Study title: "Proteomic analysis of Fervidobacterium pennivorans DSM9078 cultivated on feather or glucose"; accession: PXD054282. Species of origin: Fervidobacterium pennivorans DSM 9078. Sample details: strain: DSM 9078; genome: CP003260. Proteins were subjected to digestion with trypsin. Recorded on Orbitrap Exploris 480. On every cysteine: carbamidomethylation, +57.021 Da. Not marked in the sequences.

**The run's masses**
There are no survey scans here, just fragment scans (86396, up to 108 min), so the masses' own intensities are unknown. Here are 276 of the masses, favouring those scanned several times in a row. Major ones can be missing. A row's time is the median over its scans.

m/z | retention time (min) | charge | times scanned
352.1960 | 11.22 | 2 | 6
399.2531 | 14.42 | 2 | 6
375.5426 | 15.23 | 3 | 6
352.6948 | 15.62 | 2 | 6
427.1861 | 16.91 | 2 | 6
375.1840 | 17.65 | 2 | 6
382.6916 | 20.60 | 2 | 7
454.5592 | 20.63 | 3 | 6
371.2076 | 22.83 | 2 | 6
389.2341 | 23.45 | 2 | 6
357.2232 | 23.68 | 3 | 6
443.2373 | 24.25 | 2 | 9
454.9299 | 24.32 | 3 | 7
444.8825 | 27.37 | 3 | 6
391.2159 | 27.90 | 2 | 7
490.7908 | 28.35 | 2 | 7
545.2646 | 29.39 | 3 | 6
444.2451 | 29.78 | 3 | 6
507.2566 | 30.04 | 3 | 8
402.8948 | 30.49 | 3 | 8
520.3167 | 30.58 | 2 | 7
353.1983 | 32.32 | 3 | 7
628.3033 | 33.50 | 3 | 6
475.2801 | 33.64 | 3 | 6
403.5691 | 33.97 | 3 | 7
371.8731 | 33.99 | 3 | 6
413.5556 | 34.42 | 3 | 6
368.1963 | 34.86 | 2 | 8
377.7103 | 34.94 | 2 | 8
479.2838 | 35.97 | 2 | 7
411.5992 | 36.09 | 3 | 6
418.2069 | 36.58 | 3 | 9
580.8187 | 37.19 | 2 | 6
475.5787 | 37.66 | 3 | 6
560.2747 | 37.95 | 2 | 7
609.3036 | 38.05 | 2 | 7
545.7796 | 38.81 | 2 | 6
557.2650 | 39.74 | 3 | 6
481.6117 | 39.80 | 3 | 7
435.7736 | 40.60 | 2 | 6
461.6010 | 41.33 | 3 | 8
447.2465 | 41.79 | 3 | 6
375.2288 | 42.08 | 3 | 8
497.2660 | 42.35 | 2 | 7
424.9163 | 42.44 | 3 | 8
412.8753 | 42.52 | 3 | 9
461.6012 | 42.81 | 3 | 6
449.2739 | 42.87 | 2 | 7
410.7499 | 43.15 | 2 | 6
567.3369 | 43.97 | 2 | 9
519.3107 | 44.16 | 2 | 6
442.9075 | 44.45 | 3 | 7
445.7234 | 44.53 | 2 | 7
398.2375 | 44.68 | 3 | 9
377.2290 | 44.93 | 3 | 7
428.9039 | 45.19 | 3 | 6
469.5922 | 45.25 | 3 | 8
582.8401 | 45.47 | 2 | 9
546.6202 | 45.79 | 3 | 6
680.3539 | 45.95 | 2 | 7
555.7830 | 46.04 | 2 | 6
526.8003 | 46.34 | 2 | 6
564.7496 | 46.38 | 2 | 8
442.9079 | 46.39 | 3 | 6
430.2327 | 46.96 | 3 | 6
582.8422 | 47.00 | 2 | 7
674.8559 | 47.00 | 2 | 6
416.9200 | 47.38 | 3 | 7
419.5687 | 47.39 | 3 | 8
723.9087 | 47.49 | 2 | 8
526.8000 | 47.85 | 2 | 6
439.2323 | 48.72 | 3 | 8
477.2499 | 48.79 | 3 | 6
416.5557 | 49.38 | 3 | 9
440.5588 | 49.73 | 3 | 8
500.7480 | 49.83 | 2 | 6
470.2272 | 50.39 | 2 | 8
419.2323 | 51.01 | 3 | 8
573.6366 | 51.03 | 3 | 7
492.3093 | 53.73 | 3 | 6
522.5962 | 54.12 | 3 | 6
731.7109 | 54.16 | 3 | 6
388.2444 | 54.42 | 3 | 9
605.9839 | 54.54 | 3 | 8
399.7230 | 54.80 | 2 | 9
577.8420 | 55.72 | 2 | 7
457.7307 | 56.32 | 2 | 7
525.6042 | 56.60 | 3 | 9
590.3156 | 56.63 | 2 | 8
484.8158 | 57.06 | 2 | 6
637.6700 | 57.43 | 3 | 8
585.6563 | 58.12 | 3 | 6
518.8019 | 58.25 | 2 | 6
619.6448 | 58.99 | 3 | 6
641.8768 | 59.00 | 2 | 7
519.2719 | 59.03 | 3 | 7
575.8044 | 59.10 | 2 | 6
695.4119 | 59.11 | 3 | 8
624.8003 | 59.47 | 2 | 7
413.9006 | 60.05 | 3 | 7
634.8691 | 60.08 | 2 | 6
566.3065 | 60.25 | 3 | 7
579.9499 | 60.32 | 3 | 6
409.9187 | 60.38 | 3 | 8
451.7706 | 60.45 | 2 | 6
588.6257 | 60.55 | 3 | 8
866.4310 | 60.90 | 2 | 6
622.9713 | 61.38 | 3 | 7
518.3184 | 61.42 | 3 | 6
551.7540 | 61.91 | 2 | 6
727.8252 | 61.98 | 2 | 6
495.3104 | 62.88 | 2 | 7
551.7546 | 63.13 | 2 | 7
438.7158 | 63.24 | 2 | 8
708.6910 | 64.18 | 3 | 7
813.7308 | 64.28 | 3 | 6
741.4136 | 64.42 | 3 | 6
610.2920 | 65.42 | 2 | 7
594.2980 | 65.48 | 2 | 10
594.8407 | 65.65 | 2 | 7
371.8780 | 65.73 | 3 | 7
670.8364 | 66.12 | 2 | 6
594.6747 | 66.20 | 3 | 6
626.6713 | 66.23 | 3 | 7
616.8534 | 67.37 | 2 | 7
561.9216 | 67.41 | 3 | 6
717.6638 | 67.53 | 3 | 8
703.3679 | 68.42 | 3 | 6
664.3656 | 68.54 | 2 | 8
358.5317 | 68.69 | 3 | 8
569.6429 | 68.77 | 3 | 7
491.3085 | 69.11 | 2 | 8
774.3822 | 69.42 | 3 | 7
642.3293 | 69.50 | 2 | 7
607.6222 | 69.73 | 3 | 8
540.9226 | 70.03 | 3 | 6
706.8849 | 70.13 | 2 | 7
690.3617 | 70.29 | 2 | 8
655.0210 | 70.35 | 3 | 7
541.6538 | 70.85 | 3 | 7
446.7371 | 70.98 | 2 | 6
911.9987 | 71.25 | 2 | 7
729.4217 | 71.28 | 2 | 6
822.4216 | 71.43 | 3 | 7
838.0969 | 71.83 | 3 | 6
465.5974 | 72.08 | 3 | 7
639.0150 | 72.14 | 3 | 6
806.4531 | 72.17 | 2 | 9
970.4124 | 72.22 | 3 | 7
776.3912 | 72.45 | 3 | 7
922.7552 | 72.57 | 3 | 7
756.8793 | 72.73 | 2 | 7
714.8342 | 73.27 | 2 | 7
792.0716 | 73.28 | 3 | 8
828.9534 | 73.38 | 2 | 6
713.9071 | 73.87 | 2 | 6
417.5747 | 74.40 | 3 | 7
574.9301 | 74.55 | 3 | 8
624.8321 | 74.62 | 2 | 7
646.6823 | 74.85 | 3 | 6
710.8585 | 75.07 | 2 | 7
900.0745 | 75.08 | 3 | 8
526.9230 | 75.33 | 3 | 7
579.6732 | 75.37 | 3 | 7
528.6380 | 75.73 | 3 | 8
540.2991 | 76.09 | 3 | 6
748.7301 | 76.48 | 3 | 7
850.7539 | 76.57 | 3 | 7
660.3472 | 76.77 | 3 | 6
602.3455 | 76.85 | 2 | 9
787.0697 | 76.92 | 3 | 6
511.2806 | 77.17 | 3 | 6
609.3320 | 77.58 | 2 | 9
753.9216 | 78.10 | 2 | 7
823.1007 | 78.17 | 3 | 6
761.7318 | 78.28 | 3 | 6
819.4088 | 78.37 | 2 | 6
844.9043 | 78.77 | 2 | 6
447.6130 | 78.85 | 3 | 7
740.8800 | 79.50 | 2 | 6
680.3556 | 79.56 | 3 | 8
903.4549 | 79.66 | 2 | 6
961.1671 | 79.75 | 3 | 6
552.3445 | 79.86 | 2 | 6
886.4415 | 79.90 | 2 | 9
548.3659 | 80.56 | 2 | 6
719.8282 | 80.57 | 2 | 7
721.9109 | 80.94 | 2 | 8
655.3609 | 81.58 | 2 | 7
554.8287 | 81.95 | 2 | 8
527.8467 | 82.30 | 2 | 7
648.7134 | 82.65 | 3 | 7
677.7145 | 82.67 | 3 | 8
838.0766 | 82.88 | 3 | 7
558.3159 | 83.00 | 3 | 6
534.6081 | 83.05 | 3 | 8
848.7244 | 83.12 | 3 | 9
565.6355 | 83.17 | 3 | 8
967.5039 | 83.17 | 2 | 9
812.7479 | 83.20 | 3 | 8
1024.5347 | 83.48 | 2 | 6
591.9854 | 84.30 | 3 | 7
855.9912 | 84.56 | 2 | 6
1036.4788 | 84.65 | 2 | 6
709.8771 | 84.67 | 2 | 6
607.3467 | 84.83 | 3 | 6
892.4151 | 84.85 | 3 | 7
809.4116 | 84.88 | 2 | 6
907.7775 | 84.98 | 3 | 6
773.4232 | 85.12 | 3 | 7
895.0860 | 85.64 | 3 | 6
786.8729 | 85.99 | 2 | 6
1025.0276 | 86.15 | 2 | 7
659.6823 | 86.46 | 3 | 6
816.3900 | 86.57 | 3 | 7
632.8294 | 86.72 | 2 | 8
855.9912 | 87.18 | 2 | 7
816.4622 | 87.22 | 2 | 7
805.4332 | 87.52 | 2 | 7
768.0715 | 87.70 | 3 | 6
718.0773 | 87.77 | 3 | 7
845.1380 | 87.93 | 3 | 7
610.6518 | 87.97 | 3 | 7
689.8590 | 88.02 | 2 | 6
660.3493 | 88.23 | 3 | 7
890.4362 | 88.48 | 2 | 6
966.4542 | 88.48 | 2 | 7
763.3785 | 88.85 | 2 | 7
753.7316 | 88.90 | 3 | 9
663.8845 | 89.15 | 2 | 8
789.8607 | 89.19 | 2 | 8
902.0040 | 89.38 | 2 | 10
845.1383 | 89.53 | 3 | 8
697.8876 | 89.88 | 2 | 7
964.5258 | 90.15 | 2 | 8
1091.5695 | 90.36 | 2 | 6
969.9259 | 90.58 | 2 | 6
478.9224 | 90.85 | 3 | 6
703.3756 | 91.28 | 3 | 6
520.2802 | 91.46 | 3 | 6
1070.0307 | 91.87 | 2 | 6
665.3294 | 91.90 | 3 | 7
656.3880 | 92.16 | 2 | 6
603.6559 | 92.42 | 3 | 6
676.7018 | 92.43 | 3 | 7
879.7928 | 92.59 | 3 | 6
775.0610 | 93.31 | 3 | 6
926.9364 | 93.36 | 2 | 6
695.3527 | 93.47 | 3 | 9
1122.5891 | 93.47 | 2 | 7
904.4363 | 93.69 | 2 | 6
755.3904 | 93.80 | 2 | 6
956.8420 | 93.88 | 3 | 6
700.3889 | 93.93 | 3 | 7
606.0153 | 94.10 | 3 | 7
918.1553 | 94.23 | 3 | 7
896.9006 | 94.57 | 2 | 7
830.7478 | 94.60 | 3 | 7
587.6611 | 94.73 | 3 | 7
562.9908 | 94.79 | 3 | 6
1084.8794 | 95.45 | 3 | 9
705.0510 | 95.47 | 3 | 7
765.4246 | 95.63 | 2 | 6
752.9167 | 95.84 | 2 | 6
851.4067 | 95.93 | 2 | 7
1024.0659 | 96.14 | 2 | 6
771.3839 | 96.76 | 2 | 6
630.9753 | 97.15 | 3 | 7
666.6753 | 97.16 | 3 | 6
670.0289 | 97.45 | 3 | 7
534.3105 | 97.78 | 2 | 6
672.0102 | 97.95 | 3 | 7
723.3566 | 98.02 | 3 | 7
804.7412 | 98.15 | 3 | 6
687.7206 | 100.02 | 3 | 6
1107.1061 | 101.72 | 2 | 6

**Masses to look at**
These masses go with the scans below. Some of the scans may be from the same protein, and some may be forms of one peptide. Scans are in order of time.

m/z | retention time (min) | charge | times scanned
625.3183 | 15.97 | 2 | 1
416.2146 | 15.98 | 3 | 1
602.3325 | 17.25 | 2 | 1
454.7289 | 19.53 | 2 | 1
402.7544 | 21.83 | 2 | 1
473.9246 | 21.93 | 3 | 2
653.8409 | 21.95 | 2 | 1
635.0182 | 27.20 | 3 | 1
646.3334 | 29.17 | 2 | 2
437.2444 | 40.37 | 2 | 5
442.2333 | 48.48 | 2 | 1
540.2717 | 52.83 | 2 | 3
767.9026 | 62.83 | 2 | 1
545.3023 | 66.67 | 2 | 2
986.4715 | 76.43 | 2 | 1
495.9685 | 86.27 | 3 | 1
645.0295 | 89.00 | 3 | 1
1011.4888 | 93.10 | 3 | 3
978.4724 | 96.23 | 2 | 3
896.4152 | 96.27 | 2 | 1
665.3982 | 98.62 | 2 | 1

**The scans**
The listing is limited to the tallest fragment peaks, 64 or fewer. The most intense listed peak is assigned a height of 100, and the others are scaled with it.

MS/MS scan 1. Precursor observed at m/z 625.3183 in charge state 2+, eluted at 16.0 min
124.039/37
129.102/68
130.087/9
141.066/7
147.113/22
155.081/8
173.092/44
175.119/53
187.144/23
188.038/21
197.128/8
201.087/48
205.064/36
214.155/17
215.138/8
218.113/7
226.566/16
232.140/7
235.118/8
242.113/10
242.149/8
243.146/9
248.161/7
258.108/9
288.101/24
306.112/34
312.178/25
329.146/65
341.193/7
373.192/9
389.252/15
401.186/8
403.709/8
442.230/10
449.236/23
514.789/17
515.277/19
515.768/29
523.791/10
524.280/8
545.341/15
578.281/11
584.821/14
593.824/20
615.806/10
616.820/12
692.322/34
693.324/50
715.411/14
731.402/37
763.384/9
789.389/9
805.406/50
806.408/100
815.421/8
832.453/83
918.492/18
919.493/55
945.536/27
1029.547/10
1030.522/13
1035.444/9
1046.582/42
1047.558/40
Interpretation: AEQILNEHHR picked at isotope +3
Certainty: 0.90
From: histidine kinase (Ferpe_0203, H9UA11)
What each peak is: y(1) 175.119; y(2) 312.178; y(3) 449.236; y(4) 578.281; y(5) 692.322; y(6) 805.406; y(7) 918.492; b(2) 201.087; b(3) 329.146; b(4) 442.230; a(2) 173.092; y(5)+i 693.324; y(6)+i 806.408; y(7)+i 919.493

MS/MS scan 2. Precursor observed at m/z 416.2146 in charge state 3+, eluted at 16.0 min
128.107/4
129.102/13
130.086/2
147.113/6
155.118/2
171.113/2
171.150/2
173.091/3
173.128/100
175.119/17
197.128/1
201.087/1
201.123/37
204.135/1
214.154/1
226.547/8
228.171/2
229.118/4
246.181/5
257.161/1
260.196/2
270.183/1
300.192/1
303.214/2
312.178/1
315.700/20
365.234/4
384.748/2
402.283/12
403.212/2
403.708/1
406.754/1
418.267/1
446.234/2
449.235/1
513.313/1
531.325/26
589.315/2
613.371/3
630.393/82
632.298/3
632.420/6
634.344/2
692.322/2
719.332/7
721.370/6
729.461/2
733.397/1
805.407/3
Interpretation: AEQILNEHHR
Certainty: 0.90
From: histidine kinase (Ferpe_0203, H9UA11)
What each peak is: y(1) 175.119; y(2) 312.178; y(3) 449.235; y(5) 692.322; y(6) 805.407; b(2) 201.087; a(2) 173.091
Another precursor seems to contribute: TVVEVKR [z=2] - b(2) 201.123; b(3) 300.192; y(2) 303.214; y(3) 402.283; y(4) 531.325; y(5) 630.393; y(6) 729.461

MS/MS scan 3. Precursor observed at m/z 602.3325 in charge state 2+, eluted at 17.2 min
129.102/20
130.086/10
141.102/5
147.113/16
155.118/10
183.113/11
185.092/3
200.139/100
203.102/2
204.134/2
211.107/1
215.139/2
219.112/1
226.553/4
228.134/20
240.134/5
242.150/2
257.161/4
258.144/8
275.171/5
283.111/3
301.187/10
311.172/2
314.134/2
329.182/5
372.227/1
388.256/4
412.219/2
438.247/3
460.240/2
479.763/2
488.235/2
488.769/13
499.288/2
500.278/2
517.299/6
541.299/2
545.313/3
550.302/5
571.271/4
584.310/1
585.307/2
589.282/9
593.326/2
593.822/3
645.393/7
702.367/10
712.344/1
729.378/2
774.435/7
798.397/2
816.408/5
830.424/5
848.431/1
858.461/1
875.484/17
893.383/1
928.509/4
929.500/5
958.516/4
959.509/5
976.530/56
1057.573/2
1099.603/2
Interpretation: NITTEKEIQK
Certainty: 0.99
From: histidine kinase (Ferpe_0203, H9UA11)
What each peak is: y(1) 147.113; y(2) 275.171; y(3) 388.256; y(4) 517.299; y(5) 645.393; y(6) 774.435; y(7) 875.484; y(7)(2+) 438.247; y(8) 976.530; y(8)(2+) 488.769; y(9)(2+) 545.313; b(2) 228.134; b(3) 329.182; b(7) 816.408; b(8) 929.500; y(1)-18 129.102; y(1)-17 130.086; y(2)-18 257.161; y(2)-17 258.144; y(4)-18 499.288; y(7)-17 858.461; y(8)-18 958.516; y(8)-17 959.509; y(8)-18(2+) 479.763; b(2)-17 211.107; b(3)-18 311.172; b(4)-18 412.219; b(7)-18 798.397; a(2) 200.139; a(3) 301.187; prec-18(2+) 593.326; prec-17(2+) 593.822; internal-TT-18 185.092; internal-TT 203.102; internal-IT 215.139; internal-IQ 242.150; internal-TTEK 460.240; internal-TEKE 488.235

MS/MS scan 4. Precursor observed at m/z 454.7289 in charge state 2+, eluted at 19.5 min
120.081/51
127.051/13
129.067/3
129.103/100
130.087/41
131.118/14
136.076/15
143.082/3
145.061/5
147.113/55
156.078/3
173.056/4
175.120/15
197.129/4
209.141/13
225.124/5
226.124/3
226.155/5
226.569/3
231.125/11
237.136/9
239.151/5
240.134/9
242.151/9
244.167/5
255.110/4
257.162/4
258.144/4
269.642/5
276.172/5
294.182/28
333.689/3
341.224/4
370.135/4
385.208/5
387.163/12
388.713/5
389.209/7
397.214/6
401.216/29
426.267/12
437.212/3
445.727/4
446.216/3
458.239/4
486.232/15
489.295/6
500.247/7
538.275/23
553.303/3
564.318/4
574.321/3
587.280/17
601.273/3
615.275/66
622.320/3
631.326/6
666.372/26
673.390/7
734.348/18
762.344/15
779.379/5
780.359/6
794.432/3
Interpretation: DRDVEFK
Certainty: 0.99
From: histidine kinase (Ferpe_0203, H9UA11)
What each peak is: y(1) 147.113; y(2) 294.182; y(6)(2+) 397.214; b(3) 387.163; b(4) 486.232; b(5) 615.275; b(6) 762.344; y(1)-18 129.103; y(1)-17 130.087; y(2)-18 276.172; b(2)-17 255.110; b(3)-17 370.135; a(4) 458.239; a(5) 587.280; a(6) 734.348; prec-18(2+) 445.727; prec-17(2+) 446.216; internal-RDVE 500.247; immonium F 120.081

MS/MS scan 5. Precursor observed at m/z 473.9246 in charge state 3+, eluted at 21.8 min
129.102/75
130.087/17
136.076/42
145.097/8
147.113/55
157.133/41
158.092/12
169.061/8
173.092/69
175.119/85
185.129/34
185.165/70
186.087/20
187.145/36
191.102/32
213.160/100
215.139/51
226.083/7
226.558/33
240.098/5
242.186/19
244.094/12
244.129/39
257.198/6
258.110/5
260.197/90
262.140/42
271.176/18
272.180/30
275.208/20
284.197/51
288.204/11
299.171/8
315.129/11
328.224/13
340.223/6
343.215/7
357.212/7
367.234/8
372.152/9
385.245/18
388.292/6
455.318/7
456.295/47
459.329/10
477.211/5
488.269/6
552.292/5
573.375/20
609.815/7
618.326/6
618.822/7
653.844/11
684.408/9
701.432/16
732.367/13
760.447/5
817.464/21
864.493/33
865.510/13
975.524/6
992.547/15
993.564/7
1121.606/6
Interpretation: IANEQYQNAIKK
Certainty: 0.99
From: Carbohydrate ABC transporter substrate-binding protein, CUT1 family (Ferpe_0815, H9UBN8)
What each peak is: y(1) 147.113; y(2) 275.208; y(3) 388.292; y(4) 459.329; y(5) 573.375; y(6) 701.432; y(7) 864.493; y(8) 992.547; y(9) 1121.606; y(10)(2+) 618.326; y(11)(2+) 653.844; b(2) 185.129; b(3) 299.171; y(1)-18 129.102; y(1)-17 130.087; y(2)-18 257.198; y(6)-17 684.408; y(8)-17 975.524; y(8)-17(2+) 488.269; y(9)-18(2+) 552.292; y(10)-17(2+) 609.815; a(2) 157.133; a(3) 271.176; internal-ANE 315.129; internal-NEQ 372.152; internal-YQNA 477.211; immonium Y 136.076; y(10)(2+)+i 618.822

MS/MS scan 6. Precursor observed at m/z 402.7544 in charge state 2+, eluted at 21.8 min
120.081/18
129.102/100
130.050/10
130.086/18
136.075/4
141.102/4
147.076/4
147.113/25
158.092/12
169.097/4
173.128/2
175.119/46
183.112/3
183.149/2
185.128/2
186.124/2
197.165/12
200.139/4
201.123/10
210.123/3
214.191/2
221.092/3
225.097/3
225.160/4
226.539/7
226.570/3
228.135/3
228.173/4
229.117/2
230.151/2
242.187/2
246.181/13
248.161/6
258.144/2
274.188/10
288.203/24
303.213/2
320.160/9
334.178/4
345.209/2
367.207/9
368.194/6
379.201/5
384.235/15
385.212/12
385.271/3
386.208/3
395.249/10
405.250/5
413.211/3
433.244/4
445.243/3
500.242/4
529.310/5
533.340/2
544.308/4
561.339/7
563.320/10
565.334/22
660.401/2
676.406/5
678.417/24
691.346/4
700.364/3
Interpretation: KIAIMTK
Certainty: 0.90
From: Carbohydrate ABC transporter substrate-binding protein, CUT1 family (Ferpe_0815, H9UBN8)
What each peak is: y(1) 147.113; y(2) 248.161; y(3) 379.201; y(5) 563.320; y(6) 676.406; b(2) 242.187; y(1)-18 129.102; y(1)-17 130.086; y(2)-18 230.151; b(2)-17 225.160; a(2) 214.191

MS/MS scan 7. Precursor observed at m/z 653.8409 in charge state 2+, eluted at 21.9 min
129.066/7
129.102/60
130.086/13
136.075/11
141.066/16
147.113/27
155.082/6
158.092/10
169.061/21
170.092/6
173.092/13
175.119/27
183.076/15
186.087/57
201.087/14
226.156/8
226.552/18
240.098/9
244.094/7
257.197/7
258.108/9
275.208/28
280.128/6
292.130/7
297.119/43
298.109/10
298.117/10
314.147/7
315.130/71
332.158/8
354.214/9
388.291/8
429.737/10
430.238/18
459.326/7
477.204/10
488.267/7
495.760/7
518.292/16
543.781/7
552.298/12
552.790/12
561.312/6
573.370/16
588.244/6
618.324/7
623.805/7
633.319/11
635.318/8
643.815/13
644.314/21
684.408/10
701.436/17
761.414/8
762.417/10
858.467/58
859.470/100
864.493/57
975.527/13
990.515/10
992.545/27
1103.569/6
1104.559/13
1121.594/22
Relative to scan 5, the neutral mass is about 113.08 Da lighter. The peaks in common include that scan's y(3), y(4), y(5), y(6), y(7), y(8), y(9) and y(10)(2+). Moved by the same mass: scan 5's b(3) to 186.087 (b(2) here).
Interpretation: ANEQYQNAIKK
Certainty: 0.99
From: Carbohydrate ABC transporter substrate-binding protein, CUT1 family (Ferpe_0815, H9UBN8)
What each peak is: y(1) 147.113; y(2) 275.208; y(3) 388.291; y(4) 459.326; y(5) 573.370; y(6) 701.436; y(7) 864.493; y(8) 992.545; y(9) 1121.594; y(10)(2+) 618.324; b(2) 186.087; b(3) 315.130; y(1)-18 129.102; y(1)-17 130.086; y(2)-18 257.197; y(6)-17 684.408; y(8)-17 975.527; y(8)-17(2+) 488.267; y(9)-17 1104.559; y(9)-18(2+) 552.298; y(9)-17(2+) 552.790; b(2)-17 169.061; b(3)-18 297.119; b(5)-18 588.244; a(2) 158.092; internal-EQ-18 240.098; internal-NE 244.094; internal-EQ 258.108; internal-QY 292.130; internal-QNA 314.147; immonium Y 136.075

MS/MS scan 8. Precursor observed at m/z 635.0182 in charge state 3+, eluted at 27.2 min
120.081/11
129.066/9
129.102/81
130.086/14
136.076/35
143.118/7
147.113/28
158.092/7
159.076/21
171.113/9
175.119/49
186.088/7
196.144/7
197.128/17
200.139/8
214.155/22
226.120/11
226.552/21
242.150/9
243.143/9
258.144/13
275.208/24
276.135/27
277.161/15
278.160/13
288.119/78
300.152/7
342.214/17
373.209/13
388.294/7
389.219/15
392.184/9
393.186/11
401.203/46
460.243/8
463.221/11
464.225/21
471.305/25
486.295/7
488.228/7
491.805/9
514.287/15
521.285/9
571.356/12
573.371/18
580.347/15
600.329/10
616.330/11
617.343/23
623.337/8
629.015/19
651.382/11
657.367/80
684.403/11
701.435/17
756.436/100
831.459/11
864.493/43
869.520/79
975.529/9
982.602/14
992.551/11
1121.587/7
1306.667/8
Against scan 5, the neutral mass is about 483.28 Da heavier. The peaks in common include scan 5's y(1), y(2), y(3), y(5), y(6), y(7), y(8) and y(9).
Interpretation: QLNKIANEQYQNAIKK
Certainty: 0.99
From: Carbohydrate ABC transporter substrate-binding protein, CUT1 family (Ferpe_0815, H9UBN8)
What each peak is: y(1) 147.113; y(2) 275.208; y(3) 388.294; y(5) 573.371; y(6) 701.435; y(7) 864.493; y(8) 992.551; y(9) 1121.587; y(11) 1306.667; y(14)(2+) 831.459; b(2) 242.150; y(1)-18 129.102; y(1)-17 130.086; y(6)-17 684.403; y(8)-17 975.529; b(5)-17 580.347; b(6)-17 651.382; a(2) 214.155; prec-18(3+) 629.015; immonium Y 136.076

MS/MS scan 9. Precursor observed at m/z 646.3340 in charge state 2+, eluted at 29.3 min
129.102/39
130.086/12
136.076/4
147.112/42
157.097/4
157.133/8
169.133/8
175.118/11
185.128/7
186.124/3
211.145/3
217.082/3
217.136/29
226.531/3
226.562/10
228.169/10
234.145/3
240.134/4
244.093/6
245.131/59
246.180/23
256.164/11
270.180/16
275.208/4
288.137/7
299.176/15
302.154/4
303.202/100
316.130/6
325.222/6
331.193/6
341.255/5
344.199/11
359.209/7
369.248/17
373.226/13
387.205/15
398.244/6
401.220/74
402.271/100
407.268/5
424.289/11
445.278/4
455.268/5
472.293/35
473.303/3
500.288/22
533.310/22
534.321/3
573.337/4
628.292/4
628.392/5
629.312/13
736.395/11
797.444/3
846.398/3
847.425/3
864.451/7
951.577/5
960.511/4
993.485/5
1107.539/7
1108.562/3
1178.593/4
Against scan 5, this peptide measures about 128.10 Da lighter. Recurring here: scan 5's b(2), b(3) and y(1). Shifted by that mass: that scan's y(5) to 445.278 (y(4) here), y(6) to 573.337 (y(5) here), y(7) to 736.395 (y(6) here), y(8) to 864.451 (y(7) here).
Interpretation: IANEQYQNAIK
Certainty: 0.90
From: Carbohydrate ABC transporter substrate-binding protein, CUT1 family (Ferpe_0815, H9UBN8)
What each peak is: y(1) 147.112; y(4) 445.278; y(5) 573.337; y(6) 736.395; y(7) 864.451; y(8) 993.485; y(9) 1107.539; y(10) 1178.593; b(2) 185.128; b(3) 299.176; y(1)-18 129.102; y(1)-17 130.086; y(7)-17 847.425; a(2) 157.133; immonium Y 136.076

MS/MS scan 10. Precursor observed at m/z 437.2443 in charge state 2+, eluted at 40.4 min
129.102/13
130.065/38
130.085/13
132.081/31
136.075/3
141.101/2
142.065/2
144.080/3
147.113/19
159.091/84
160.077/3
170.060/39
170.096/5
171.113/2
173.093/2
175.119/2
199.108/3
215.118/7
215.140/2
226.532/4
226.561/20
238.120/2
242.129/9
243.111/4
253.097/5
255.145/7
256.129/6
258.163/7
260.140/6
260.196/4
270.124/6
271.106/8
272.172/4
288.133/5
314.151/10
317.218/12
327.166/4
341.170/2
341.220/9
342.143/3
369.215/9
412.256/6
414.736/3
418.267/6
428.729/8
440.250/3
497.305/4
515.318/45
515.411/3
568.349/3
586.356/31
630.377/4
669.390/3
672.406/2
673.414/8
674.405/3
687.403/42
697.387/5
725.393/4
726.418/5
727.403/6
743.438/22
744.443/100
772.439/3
Interpretation: WTAPTGIK
Certainty: 0.99
From: Carbohydrate ABC transporter substrate-binding protein, CUT1 family (Ferpe_0815, H9UBN8)
What each peak is: y(1) 147.113; y(2) 260.196; y(3) 317.218; y(4) 418.267; y(5) 515.318; y(5)(2+) 258.163; y(6) 586.356; y(7) 687.403; b(2) 288.133; y(1)-18 129.102; y(1)-17 130.085; y(5)-18 497.305; y(6)-18 568.349; y(7)-18 669.390; b(2)-18 270.124; a(2) 260.140; prec-17(2+) 428.729; internal-GI 171.113; internal-TA 173.093; internal-PT 199.108; internal-PTG-18 238.120; internal-PTG 256.129; internal-APTG 327.166; internal-PTGI 369.215; immonium W 159.091

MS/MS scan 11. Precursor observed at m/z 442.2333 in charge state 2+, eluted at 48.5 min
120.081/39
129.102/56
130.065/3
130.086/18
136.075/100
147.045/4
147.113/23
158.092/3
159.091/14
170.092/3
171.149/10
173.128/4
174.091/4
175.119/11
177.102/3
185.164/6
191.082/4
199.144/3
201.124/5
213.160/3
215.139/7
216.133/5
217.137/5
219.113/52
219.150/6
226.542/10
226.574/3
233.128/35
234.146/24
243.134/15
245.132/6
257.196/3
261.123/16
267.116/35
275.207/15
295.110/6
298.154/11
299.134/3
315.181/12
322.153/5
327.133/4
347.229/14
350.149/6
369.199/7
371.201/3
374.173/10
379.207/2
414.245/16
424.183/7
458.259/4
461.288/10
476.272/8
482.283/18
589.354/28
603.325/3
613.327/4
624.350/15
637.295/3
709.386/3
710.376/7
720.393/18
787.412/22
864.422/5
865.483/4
Interpretation: YMLEISK
Certainty: 0.99
From: histidine kinase (Ferpe_0203, H9UA11)
What each peak is: y(1) 147.113; y(2) 234.146; y(3) 347.229; y(4) 476.272; y(5) 589.354; y(6) 720.393; b(2) 295.110; y(1)-18 129.102; y(1)-17 130.086; y(2)-18 216.133; y(4)-18 458.259; a(2) 267.116; internal-MLE 374.173; immonium Y 136.075

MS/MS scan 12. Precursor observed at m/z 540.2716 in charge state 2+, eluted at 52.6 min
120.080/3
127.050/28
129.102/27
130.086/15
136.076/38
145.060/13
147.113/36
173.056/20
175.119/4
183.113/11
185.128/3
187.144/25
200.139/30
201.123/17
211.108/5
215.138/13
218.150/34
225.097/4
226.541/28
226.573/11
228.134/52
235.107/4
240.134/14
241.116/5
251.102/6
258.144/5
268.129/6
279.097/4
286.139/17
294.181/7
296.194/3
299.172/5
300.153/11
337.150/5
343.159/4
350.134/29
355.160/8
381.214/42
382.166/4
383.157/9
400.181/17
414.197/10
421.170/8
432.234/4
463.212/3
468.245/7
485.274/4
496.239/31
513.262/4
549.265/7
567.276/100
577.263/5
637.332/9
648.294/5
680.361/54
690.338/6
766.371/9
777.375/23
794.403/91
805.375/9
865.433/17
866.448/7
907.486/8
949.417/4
Interpretation: GDINIADYAK
Certainty: 0.99
From: Carbohydrate ABC transporter substrate-binding protein, CUT1 family (Ferpe_0815, H9UBN8)
What each peak is: y(1) 147.113; y(2) 218.150; y(3) 381.214; y(4) 496.239; y(5) 567.276; y(6) 680.361; y(7) 794.403; y(8) 907.486; b(2) 173.056; b(3) 286.139; b(4) 400.181; b(5) 513.262; y(1)-18 129.102; y(1)-17 130.086; y(2)-18 200.139; y(2)-17 201.123; y(5)-18 549.265; y(7)-17 777.375; b(3)-18 268.129; b(4)-17 383.157; a(2) 145.060; a(3) 258.144; a(5) 485.274; internal-IA 185.128; internal-IN 228.134; internal-YA 235.107; internal-DY-28 251.102; internal-DY 279.097; internal-NIA 299.172; internal-IAD 300.153; internal-DIN 343.159; internal-ADY 350.134; internal-NIAD 414.197; internal-ADYA 421.170; immonium Y 136.076

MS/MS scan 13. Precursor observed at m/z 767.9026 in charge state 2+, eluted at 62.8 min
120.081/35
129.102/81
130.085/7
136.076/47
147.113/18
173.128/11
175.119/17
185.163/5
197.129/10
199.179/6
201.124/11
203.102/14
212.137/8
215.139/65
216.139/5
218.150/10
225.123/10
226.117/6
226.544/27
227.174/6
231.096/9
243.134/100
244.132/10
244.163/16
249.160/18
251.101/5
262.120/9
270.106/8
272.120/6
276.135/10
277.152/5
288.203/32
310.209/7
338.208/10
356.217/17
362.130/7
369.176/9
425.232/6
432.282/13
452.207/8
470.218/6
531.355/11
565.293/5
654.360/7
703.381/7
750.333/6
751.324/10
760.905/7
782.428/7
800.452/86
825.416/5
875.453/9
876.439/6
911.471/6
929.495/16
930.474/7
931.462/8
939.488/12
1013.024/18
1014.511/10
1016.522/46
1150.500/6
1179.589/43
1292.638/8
Interpretation: ELIYSEPGDVTIAK
Certainty: 0.99
From: histidine kinase (Ferpe_0203, H9UA11)
What each peak is: y(1) 147.113; y(2) 218.150; y(4) 432.282; y(5) 531.355; y(8) 800.452; y(9) 929.495; y(10) 1016.522; y(11) 1179.589; y(13)(2+) 703.381; b(2) 243.134; b(3) 356.217; y(1)-18 129.102; y(1)-17 130.085; y(2)-17 201.124; b(2)-18 225.123; b(3)-18 338.208; a(2) 215.139; internal-LI-28 199.179; internal-LI 227.174; internal-IY-28 249.160; internal-YS 251.101; internal-PGD 270.106; internal-IY 277.152; internal-PGDV 369.176; immonium Y 136.076

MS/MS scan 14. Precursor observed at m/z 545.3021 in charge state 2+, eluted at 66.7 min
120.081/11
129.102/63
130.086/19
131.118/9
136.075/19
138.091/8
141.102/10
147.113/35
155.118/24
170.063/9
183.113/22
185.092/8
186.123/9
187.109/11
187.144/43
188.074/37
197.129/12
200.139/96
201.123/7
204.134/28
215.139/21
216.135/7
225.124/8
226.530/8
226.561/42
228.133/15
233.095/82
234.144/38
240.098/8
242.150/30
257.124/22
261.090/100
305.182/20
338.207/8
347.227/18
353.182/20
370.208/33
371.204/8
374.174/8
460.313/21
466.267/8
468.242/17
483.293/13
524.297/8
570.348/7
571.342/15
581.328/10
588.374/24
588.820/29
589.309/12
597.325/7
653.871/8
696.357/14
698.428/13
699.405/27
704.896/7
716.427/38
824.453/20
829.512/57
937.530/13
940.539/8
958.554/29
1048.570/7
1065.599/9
Interpretation: MEIQQLLSK
Certainty: 0.99
From: histidine kinase (Ferpe_0203, H9UA11)
What each peak is: y(1) 147.113; y(2) 234.144; y(3) 347.227; y(4) 460.313; y(5) 588.374; y(6) 716.427; y(7) 829.512; y(8) 958.554; b(2) 261.090; b(3) 374.174; y(1)-18 129.102; y(1)-17 130.086; y(2)-18 216.135; y(5)-17 571.342; y(6)-17 699.405; y(8)-18 940.539; a(2) 233.095; internal-IQQ 370.208; internal-IQQL 483.293

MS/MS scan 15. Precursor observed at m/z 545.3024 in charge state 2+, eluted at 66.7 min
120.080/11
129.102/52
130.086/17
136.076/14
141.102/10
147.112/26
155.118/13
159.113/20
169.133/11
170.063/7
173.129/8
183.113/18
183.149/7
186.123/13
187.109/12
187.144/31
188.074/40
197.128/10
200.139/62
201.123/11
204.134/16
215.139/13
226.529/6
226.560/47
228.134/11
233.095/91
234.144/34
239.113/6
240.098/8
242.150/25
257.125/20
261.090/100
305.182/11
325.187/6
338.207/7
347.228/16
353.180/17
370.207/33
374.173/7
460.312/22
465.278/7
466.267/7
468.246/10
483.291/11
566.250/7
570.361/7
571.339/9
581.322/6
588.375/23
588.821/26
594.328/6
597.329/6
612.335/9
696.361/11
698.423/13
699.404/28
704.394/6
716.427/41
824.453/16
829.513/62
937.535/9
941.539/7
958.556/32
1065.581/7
The same precursor as scan 14 and at about the same time. The peaks in common include scan 14's y(1), y(2), y(3), y(4), y(5), y(6), y(7) and y(8).
Interpretation: MEIQQLLSK
Certainty: 0.99
From: histidine kinase (Ferpe_0203, H9UA11)
What each peak is: y(1) 147.112; y(2) 234.144; y(3) 347.228; y(4) 460.312; y(5) 588.375; y(6) 716.427; y(7) 829.513; y(8) 958.556; b(2) 261.090; b(3) 374.173; y(1)-18 129.102; y(1)-17 130.086; y(5)-18 570.361; y(5)-17 571.339; y(6)-18 698.423; y(6)-17 699.404; a(2) 233.095; internal-LS-28 173.129; internal-LS-18 183.113; internal-LS 201.123; internal-IQ 242.150; internal-QQ 257.125; internal-IQQ 370.207; internal-IQQL 483.291

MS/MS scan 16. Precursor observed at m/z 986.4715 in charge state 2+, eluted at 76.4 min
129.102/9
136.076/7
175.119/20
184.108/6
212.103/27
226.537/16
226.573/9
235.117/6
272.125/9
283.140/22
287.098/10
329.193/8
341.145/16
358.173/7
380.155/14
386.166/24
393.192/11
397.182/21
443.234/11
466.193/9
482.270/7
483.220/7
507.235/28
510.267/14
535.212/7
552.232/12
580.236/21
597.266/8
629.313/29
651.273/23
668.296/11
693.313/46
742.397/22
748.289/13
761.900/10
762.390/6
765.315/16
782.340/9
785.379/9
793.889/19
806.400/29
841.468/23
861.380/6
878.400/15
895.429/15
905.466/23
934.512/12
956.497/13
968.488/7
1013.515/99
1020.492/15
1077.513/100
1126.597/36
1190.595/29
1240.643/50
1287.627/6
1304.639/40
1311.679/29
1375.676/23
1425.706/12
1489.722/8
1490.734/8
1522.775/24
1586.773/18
Interpretation: VGDNPNANIGDVIWNAM[Oxidation]R
Certainty: 0.99
From: Carbohydrate ABC transporter substrate-binding protein, CUT1 family (Ferpe_0815, H9UBN8)
What each peak is: y(1) 175.119; y(3) 393.192; y(4) 507.235; y(5) 693.313; y(6) 806.400; y(7) 905.466; y(8) 1020.492; y(9) 1077.513; y(10) 1190.595; y(11) 1304.639; y(12) 1375.676; y(13) 1489.722; y(14) 1586.773; y(14)(2+) 793.889; b(3) 272.125; b(4) 386.166; b(5) 483.220; b(6) 597.266; b(7) 668.296; b(8) 782.340; b(9) 895.429; y(3)-64 329.193; y(4)-64 443.234; y(5)-64 629.313; y(6)-64 742.397; y(7)-64 841.468; y(8)-64 956.497; y(9)-64 1013.515; y(10)-64 1126.597; y(11)-64 1240.643; y(12)-64 1311.679; y(14)-64 1522.775; y(14)-17(2+) 785.379; b(5)-17 466.193; b(6)-17 580.236; b(7)-17 651.273; b(8)-17 765.315; b(9)-17 878.400; a(2) 129.102; a(4) 358.173; internal-NP-28 184.108; internal-NP 212.103; internal-PNA 283.140; internal-GDN 287.098; internal-NPNA 397.182; internal-PNANI 510.267; y(13)+i 1490.734

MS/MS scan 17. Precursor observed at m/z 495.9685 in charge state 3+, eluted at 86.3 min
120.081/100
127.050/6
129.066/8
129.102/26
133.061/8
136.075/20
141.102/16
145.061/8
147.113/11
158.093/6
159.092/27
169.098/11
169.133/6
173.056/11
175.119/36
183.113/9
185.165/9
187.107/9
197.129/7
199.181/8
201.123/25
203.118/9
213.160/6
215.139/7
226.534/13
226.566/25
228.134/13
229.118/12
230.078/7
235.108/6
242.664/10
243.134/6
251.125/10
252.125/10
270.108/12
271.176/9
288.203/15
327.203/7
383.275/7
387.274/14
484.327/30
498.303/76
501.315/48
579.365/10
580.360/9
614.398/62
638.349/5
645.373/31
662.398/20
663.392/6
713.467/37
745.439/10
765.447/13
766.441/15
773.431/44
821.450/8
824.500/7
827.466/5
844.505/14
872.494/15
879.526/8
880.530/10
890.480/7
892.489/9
Interpretation: RILDFQVLNVLR
Certainty: 0.99
From: histidine kinase (Ferpe_0203, H9UA11)
What each peak is: y(1) 175.119; y(2) 288.203; y(3) 387.274; y(4) 501.315; y(5) 614.398; y(6) 713.467; b(3) 383.275; b(4) 498.303; b(5) 645.373; b(6) 773.431; b(7) 872.494; y(1)-17 158.093; y(2)-17 271.176; y(7)-17 824.500; a(6) 745.439; a(7) 844.505; internal-VL-28 185.165; internal-LD-28 201.123; internal-VL 213.160; internal-QV 228.134; internal-LD 229.118; internal-VLN 327.203; immonium F 120.081

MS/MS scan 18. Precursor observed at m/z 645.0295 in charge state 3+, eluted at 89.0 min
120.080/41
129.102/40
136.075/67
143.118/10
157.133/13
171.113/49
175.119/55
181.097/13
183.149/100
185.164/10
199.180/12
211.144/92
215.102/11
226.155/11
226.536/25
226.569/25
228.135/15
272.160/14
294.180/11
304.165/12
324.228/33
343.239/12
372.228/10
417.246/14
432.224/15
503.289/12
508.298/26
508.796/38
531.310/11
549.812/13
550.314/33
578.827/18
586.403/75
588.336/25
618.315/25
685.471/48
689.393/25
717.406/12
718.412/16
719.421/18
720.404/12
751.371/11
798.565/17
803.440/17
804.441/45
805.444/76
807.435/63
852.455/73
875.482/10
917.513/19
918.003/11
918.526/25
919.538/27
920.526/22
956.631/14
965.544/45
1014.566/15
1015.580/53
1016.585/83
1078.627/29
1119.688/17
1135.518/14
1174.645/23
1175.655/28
Interpretation: VDDENKLYSALVGILKR
Certainty: 0.99
From: histidine kinase (Ferpe_0203, H9UA11)
What each peak is: y(1) 175.119; y(5) 586.403; y(6) 685.471; y(6)(2+) 343.239; y(9) 956.631; y(10) 1119.688; y(16)(2+) 917.513; b(2) 215.102; b(10) 1135.518; internal-SAL 272.160; immonium Y 136.075

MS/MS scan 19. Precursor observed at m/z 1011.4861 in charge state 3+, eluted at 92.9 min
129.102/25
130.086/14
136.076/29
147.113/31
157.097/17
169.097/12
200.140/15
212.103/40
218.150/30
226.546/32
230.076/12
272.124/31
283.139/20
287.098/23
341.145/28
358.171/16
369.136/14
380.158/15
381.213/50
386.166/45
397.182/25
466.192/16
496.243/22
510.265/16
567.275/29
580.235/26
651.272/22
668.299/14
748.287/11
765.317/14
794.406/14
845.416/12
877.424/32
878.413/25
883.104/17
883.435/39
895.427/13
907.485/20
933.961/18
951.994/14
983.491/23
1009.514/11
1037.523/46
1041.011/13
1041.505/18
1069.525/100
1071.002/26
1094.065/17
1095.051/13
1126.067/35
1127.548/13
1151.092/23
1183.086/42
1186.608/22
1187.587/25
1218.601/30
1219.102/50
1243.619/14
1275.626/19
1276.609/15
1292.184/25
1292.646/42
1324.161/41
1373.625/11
Against scan 16, this peptide measures about 1060.51 Da heavier. Recurring here: scan 16's b(3), b(4), b(7) and b(9). Shifted by that mass, divided by the ion's charge: that scan's y(14)(2+) to 1324.161 (y(24)(2+) here).
Interpretation: VGDNPNANIGDVIWNAM[Oxidation]RGDINIADYAK
Certainty: 0.99
From: Carbohydrate ABC transporter substrate-binding protein, CUT1 family (Ferpe_0815, H9UBN8)
What each peak is: y(1) 147.113; y(2) 218.150; y(3) 381.213; y(4) 496.243; y(5) 567.275; y(7) 794.406; y(8) 907.485; y(15)(2+) 877.424; y(16)(2+) 933.961; y(17)(2+) 983.491; y(18)(2+) 1041.011; y(19)(2+) 1069.525; y(20)(2+) 1126.067; y(21)(2+) 1183.086; y(22)(2+) 1218.601; y(23)(2+) 1275.626; y(24)(2+) 1324.161; b(2) 157.097; b(3) 272.124; b(4) 386.166; b(7) 668.299; b(9) 895.427; y(1)-17 130.086; y(2)-18 200.140; y(15)-64(2+) 845.416; y(19)-64(2+) 1037.523; y(20)-64(2+) 1094.065; y(21)-64(2+) 1151.092; y(22)-64(2+) 1186.608; y(23)-64(2+) 1243.619; b(4)-17 369.136; b(5)-17 466.192; b(6)-17 580.235; b(7)-17 651.272; b(8)-17 765.317; a(2) 129.102; a(4) 358.171; internal-NP 212.103; internal-DN 230.076; internal-PNA 283.139; internal-GDN 287.098; internal-NPNA 397.182; internal-PNANI 510.265; immonium Y 136.076; y(18)(2+)+i 1041.505; y(22)(2+)+i 1219.102

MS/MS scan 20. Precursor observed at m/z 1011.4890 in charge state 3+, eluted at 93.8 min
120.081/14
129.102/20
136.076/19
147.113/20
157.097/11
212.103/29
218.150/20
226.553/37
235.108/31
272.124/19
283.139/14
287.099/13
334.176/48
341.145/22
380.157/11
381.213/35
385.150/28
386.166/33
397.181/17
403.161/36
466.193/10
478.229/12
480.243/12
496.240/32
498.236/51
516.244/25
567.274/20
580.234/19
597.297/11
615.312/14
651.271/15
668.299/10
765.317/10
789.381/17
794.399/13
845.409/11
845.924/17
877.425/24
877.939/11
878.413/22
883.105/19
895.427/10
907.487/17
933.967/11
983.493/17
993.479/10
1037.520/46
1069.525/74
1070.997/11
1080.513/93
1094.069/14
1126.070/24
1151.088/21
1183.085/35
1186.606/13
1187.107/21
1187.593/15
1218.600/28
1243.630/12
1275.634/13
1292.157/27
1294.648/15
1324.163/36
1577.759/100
The same precursor as scan 19. Shared peaks include scan 19's y(16)(2+), y(17)(2+), y(19)(2+), y(20)(2+), y(21)(2+), y(22)(2+), y(23)(2+) and y(24)(2+).
Interpretation: VGDNPNANIGDVIWNAM[Oxidation]RGDINIADYAK
Certainty: 0.99
From: Carbohydrate ABC transporter substrate-binding protein, CUT1 family (Ferpe_0815, H9UBN8)
What each peak is: y(1) 147.113; y(2) 218.150; y(3) 381.213; y(4) 496.240; y(5) 567.274; y(7) 794.399; y(8) 907.487; y(15)(2+) 877.425; y(16)(2+) 933.967; y(17)(2+) 983.493; y(19)(2+) 1069.525; y(20)(2+) 1126.070; y(21)(2+) 1183.085; y(22)(2+) 1218.600; y(23)(2+) 1275.634; y(24)(2+) 1324.163; b(2) 157.097; b(3) 272.124; b(4) 386.166; b(7) 668.299; b(9) 895.427; y(4)-18 478.229; y(19)-64(2+) 1037.520; y(20)-64(2+) 1094.069; y(21)-64(2+) 1151.088; y(22)-64(2+) 1186.606; y(23)-64(2+) 1243.630; y(24)-64(2+) 1292.157; b(5)-17 466.193; b(6)-17 580.234; b(7)-17 651.271; b(8)-17 765.317; a(2) 129.102; internal-NP 212.103; internal-YA 235.108; internal-PNA 283.139; internal-GDN 287.099; internal-NPNA 397.181; immonium Y 136.076; y(22)-64(2+)+i 1187.107

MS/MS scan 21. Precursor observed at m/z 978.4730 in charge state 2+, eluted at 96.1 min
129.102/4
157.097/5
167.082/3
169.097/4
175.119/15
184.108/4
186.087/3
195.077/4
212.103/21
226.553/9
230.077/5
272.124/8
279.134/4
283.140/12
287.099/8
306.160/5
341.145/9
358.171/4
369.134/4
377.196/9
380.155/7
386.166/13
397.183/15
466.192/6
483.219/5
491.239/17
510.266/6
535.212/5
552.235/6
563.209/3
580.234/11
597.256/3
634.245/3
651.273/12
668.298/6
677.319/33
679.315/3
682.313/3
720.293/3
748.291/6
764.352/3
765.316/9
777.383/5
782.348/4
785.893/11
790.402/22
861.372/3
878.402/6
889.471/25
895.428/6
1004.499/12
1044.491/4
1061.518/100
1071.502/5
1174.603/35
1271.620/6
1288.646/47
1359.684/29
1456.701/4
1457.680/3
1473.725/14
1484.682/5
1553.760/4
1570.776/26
Against scan 16, the neutral mass is about 16.00 Da lighter. Shared peaks include that scan's b(3), b(4), b(5), b(7), b(8), b(9) and y(1). Shifted by that mass: that scan's y(3) to 377.196, y(4) to 491.239, y(5) to 677.319, y(6) to 790.402, y(7) to 889.471.
Interpretation: VGDNPNANIGDVIWNAMR
Certainty: 0.99
From: Carbohydrate ABC transporter substrate-binding protein, CUT1 family (Ferpe_0815, H9UBN8)
What each peak is: y(1) 175.119; y(2) 306.160; y(3) 377.196; y(4) 491.239; y(5) 677.319; y(6) 790.402; y(7) 889.471; y(8) 1004.499; y(9) 1061.518; y(10) 1174.603; y(11) 1288.646; y(12) 1359.684; y(13) 1473.725; y(14) 1570.776; y(14)(2+) 785.893; b(2) 157.097; b(3) 272.124; b(4) 386.166; b(5) 483.219; b(7) 668.298; b(8) 782.348; b(9) 895.428; y(9)-17 1044.491; y(11)-17 1271.620; y(13)-17 1456.701; y(14)-17 1553.760; y(14)-17(2+) 777.383; b(5)-17 466.192; b(6)-17 580.234; b(7)-17 651.273; b(8)-17 765.316; b(9)-17 878.402; a(2) 129.102; a(4) 358.171; internal-NP-28 184.108; internal-NA 186.087; internal-NP 212.103; internal-DN 230.077; internal-PNA 283.140; internal-GDN 287.099; internal-NPNA 397.183; internal-PNANI 510.266

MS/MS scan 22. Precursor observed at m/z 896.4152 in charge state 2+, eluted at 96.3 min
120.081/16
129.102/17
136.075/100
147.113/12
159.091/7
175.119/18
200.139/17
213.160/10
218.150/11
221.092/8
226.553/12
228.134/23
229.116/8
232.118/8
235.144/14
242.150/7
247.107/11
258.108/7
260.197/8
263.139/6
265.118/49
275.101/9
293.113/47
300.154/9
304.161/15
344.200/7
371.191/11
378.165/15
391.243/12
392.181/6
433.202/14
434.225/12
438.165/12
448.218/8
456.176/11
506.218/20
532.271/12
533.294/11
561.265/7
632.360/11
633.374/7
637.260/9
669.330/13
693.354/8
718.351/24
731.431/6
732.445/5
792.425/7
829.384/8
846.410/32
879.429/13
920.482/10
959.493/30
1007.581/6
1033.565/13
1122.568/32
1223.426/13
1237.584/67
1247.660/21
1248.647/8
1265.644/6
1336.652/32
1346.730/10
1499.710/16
Interpretation: EYYVDYLQWVEER
Certainty: 0.99
From: histidine kinase (Ferpe_0203, H9UA11)
What each peak is: y(1) 175.119; y(2) 304.161; y(3) 433.202; y(4) 532.271; y(5) 718.351; y(6) 846.410; y(7) 959.493; y(9) 1237.584; y(10) 1336.652; y(11) 1499.710; b(2) 293.113; b(3) 456.176; y(6)-17 829.384; b(2)-18 275.101; b(3)-18 438.165; a(2) 265.118; internal-VE 229.116; internal-YV-28 235.144; internal-LQ 242.150; internal-YV 263.139; internal-YVD 378.165; internal-DYL 392.181; immonium Y 136.075; immonium W 159.091

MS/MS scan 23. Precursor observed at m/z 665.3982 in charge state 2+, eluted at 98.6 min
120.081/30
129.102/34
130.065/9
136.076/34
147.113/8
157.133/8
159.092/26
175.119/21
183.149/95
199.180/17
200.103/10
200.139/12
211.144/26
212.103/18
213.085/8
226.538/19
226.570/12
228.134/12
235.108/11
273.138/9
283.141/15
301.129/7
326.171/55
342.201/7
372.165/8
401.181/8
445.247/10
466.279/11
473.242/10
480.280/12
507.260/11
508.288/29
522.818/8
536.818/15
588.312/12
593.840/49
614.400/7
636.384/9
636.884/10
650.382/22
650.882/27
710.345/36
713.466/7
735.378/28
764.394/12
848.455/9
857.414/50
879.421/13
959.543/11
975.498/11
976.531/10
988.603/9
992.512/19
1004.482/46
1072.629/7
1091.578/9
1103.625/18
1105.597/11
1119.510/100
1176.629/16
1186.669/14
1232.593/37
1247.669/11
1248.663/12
Against scan 17, this peptide measures about 156.10 Da lighter. Shared peaks include scan 17's y(1), y(5) and y(6). Moved by the same mass: scan 17's b(4) to 342.201 (b(3) here).
Interpretation: ILDFQVLNVLR
Certainty: 0.90
From: histidine kinase (Ferpe_0203, H9UA11)
What each peak is: y(1) 175.119; y(5) 614.400; y(6) 713.466; y(8) 988.603; y(9) 1103.625; b(3) 342.201; a(2) 199.180; immonium F 120.081

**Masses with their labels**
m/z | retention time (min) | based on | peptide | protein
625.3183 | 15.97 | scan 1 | AEQILNEHHR picked at isotope +3 | histidine kinase (H9UA11)
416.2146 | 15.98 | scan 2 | AEQILNEHHR | histidine kinase (H9UA11)
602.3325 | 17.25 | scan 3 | NITTEKEIQK | histidine kinase (H9UA11)
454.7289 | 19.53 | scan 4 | DRDVEFK | histidine kinase (H9UA11)
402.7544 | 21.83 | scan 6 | KIAIMTK | Carbohydrate ABC transporter substrate-binding protein, CUT1 family (H9UBN8)
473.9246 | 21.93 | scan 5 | IANEQYQNAIKK | Carbohydrate ABC transporter substrate-binding protein, CUT1 family (H9UBN8)
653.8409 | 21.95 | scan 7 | ANEQYQNAIKK | Carbohydrate ABC transporter substrate-binding protein, CUT1 family (H9UBN8)
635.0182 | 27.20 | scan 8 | QLNKIANEQYQNAIKK | Carbohydrate ABC transporter substrate-binding protein, CUT1 family (H9UBN8)
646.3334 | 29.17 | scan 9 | IANEQYQNAIK | Carbohydrate ABC transporter substrate-binding protein, CUT1 family (H9UBN8)
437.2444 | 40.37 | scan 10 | WTAPTGIK | Carbohydrate ABC transporter substrate-binding protein, CUT1 family (H9UBN8)
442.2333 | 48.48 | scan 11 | YMLEISK | histidine kinase (H9UA11)
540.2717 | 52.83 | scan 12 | GDINIADYAK | Carbohydrate ABC transporter substrate-binding protein, CUT1 family (H9UBN8)
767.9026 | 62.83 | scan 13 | ELIYSEPGDVTIAK | histidine kinase (H9UA11)
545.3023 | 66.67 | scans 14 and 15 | MEIQQLLSK | histidine kinase (H9UA11)
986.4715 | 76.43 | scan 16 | VGDNPNANIGDVIWNAM[Oxidation]R | Carbohydrate ABC transporter substrate-binding protein, CUT1 family (H9UBN8)
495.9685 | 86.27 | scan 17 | RILDFQVLNVLR | histidine kinase (H9UA11)
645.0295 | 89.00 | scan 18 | VDDENKLYSALVGILKR | histidine kinase (H9UA11)
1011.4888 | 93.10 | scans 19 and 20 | VGDNPNANIGDVIWNAM[Oxidation]RGDINIADYAK | Carbohydrate ABC transporter substrate-binding protein, CUT1 family (H9UBN8)
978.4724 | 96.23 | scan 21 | VGDNPNANIGDVIWNAMR | Carbohydrate ABC transporter substrate-binding protein, CUT1 family (H9UBN8)
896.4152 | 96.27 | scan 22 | EYYVDYLQWVEER | histidine kinase (H9UA11)
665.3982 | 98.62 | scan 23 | ILDFQVLNVLR | histidine kinase (H9UA11)

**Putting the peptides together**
- Scans 1, 2, 3, 4, 11, 13, 14, 15, 17, 18, 22 and 23: 10 peptides of histidine kinase (Ferpe_0203, H9UA11). These scans cover residues 1-44, 47-73, 160-166, 170-179 and 225-234 of its 470 residues.
- Scans 5, 6, 7, 8, 9, 10, 12, 16, 19, 20 and 21: 9 peptides of Carbohydrate ABC transporter substrate-binding protein, CUT1 family (Ferpe_0815, H9UBN8). These scans cover residues 377-434 of its 434 residues.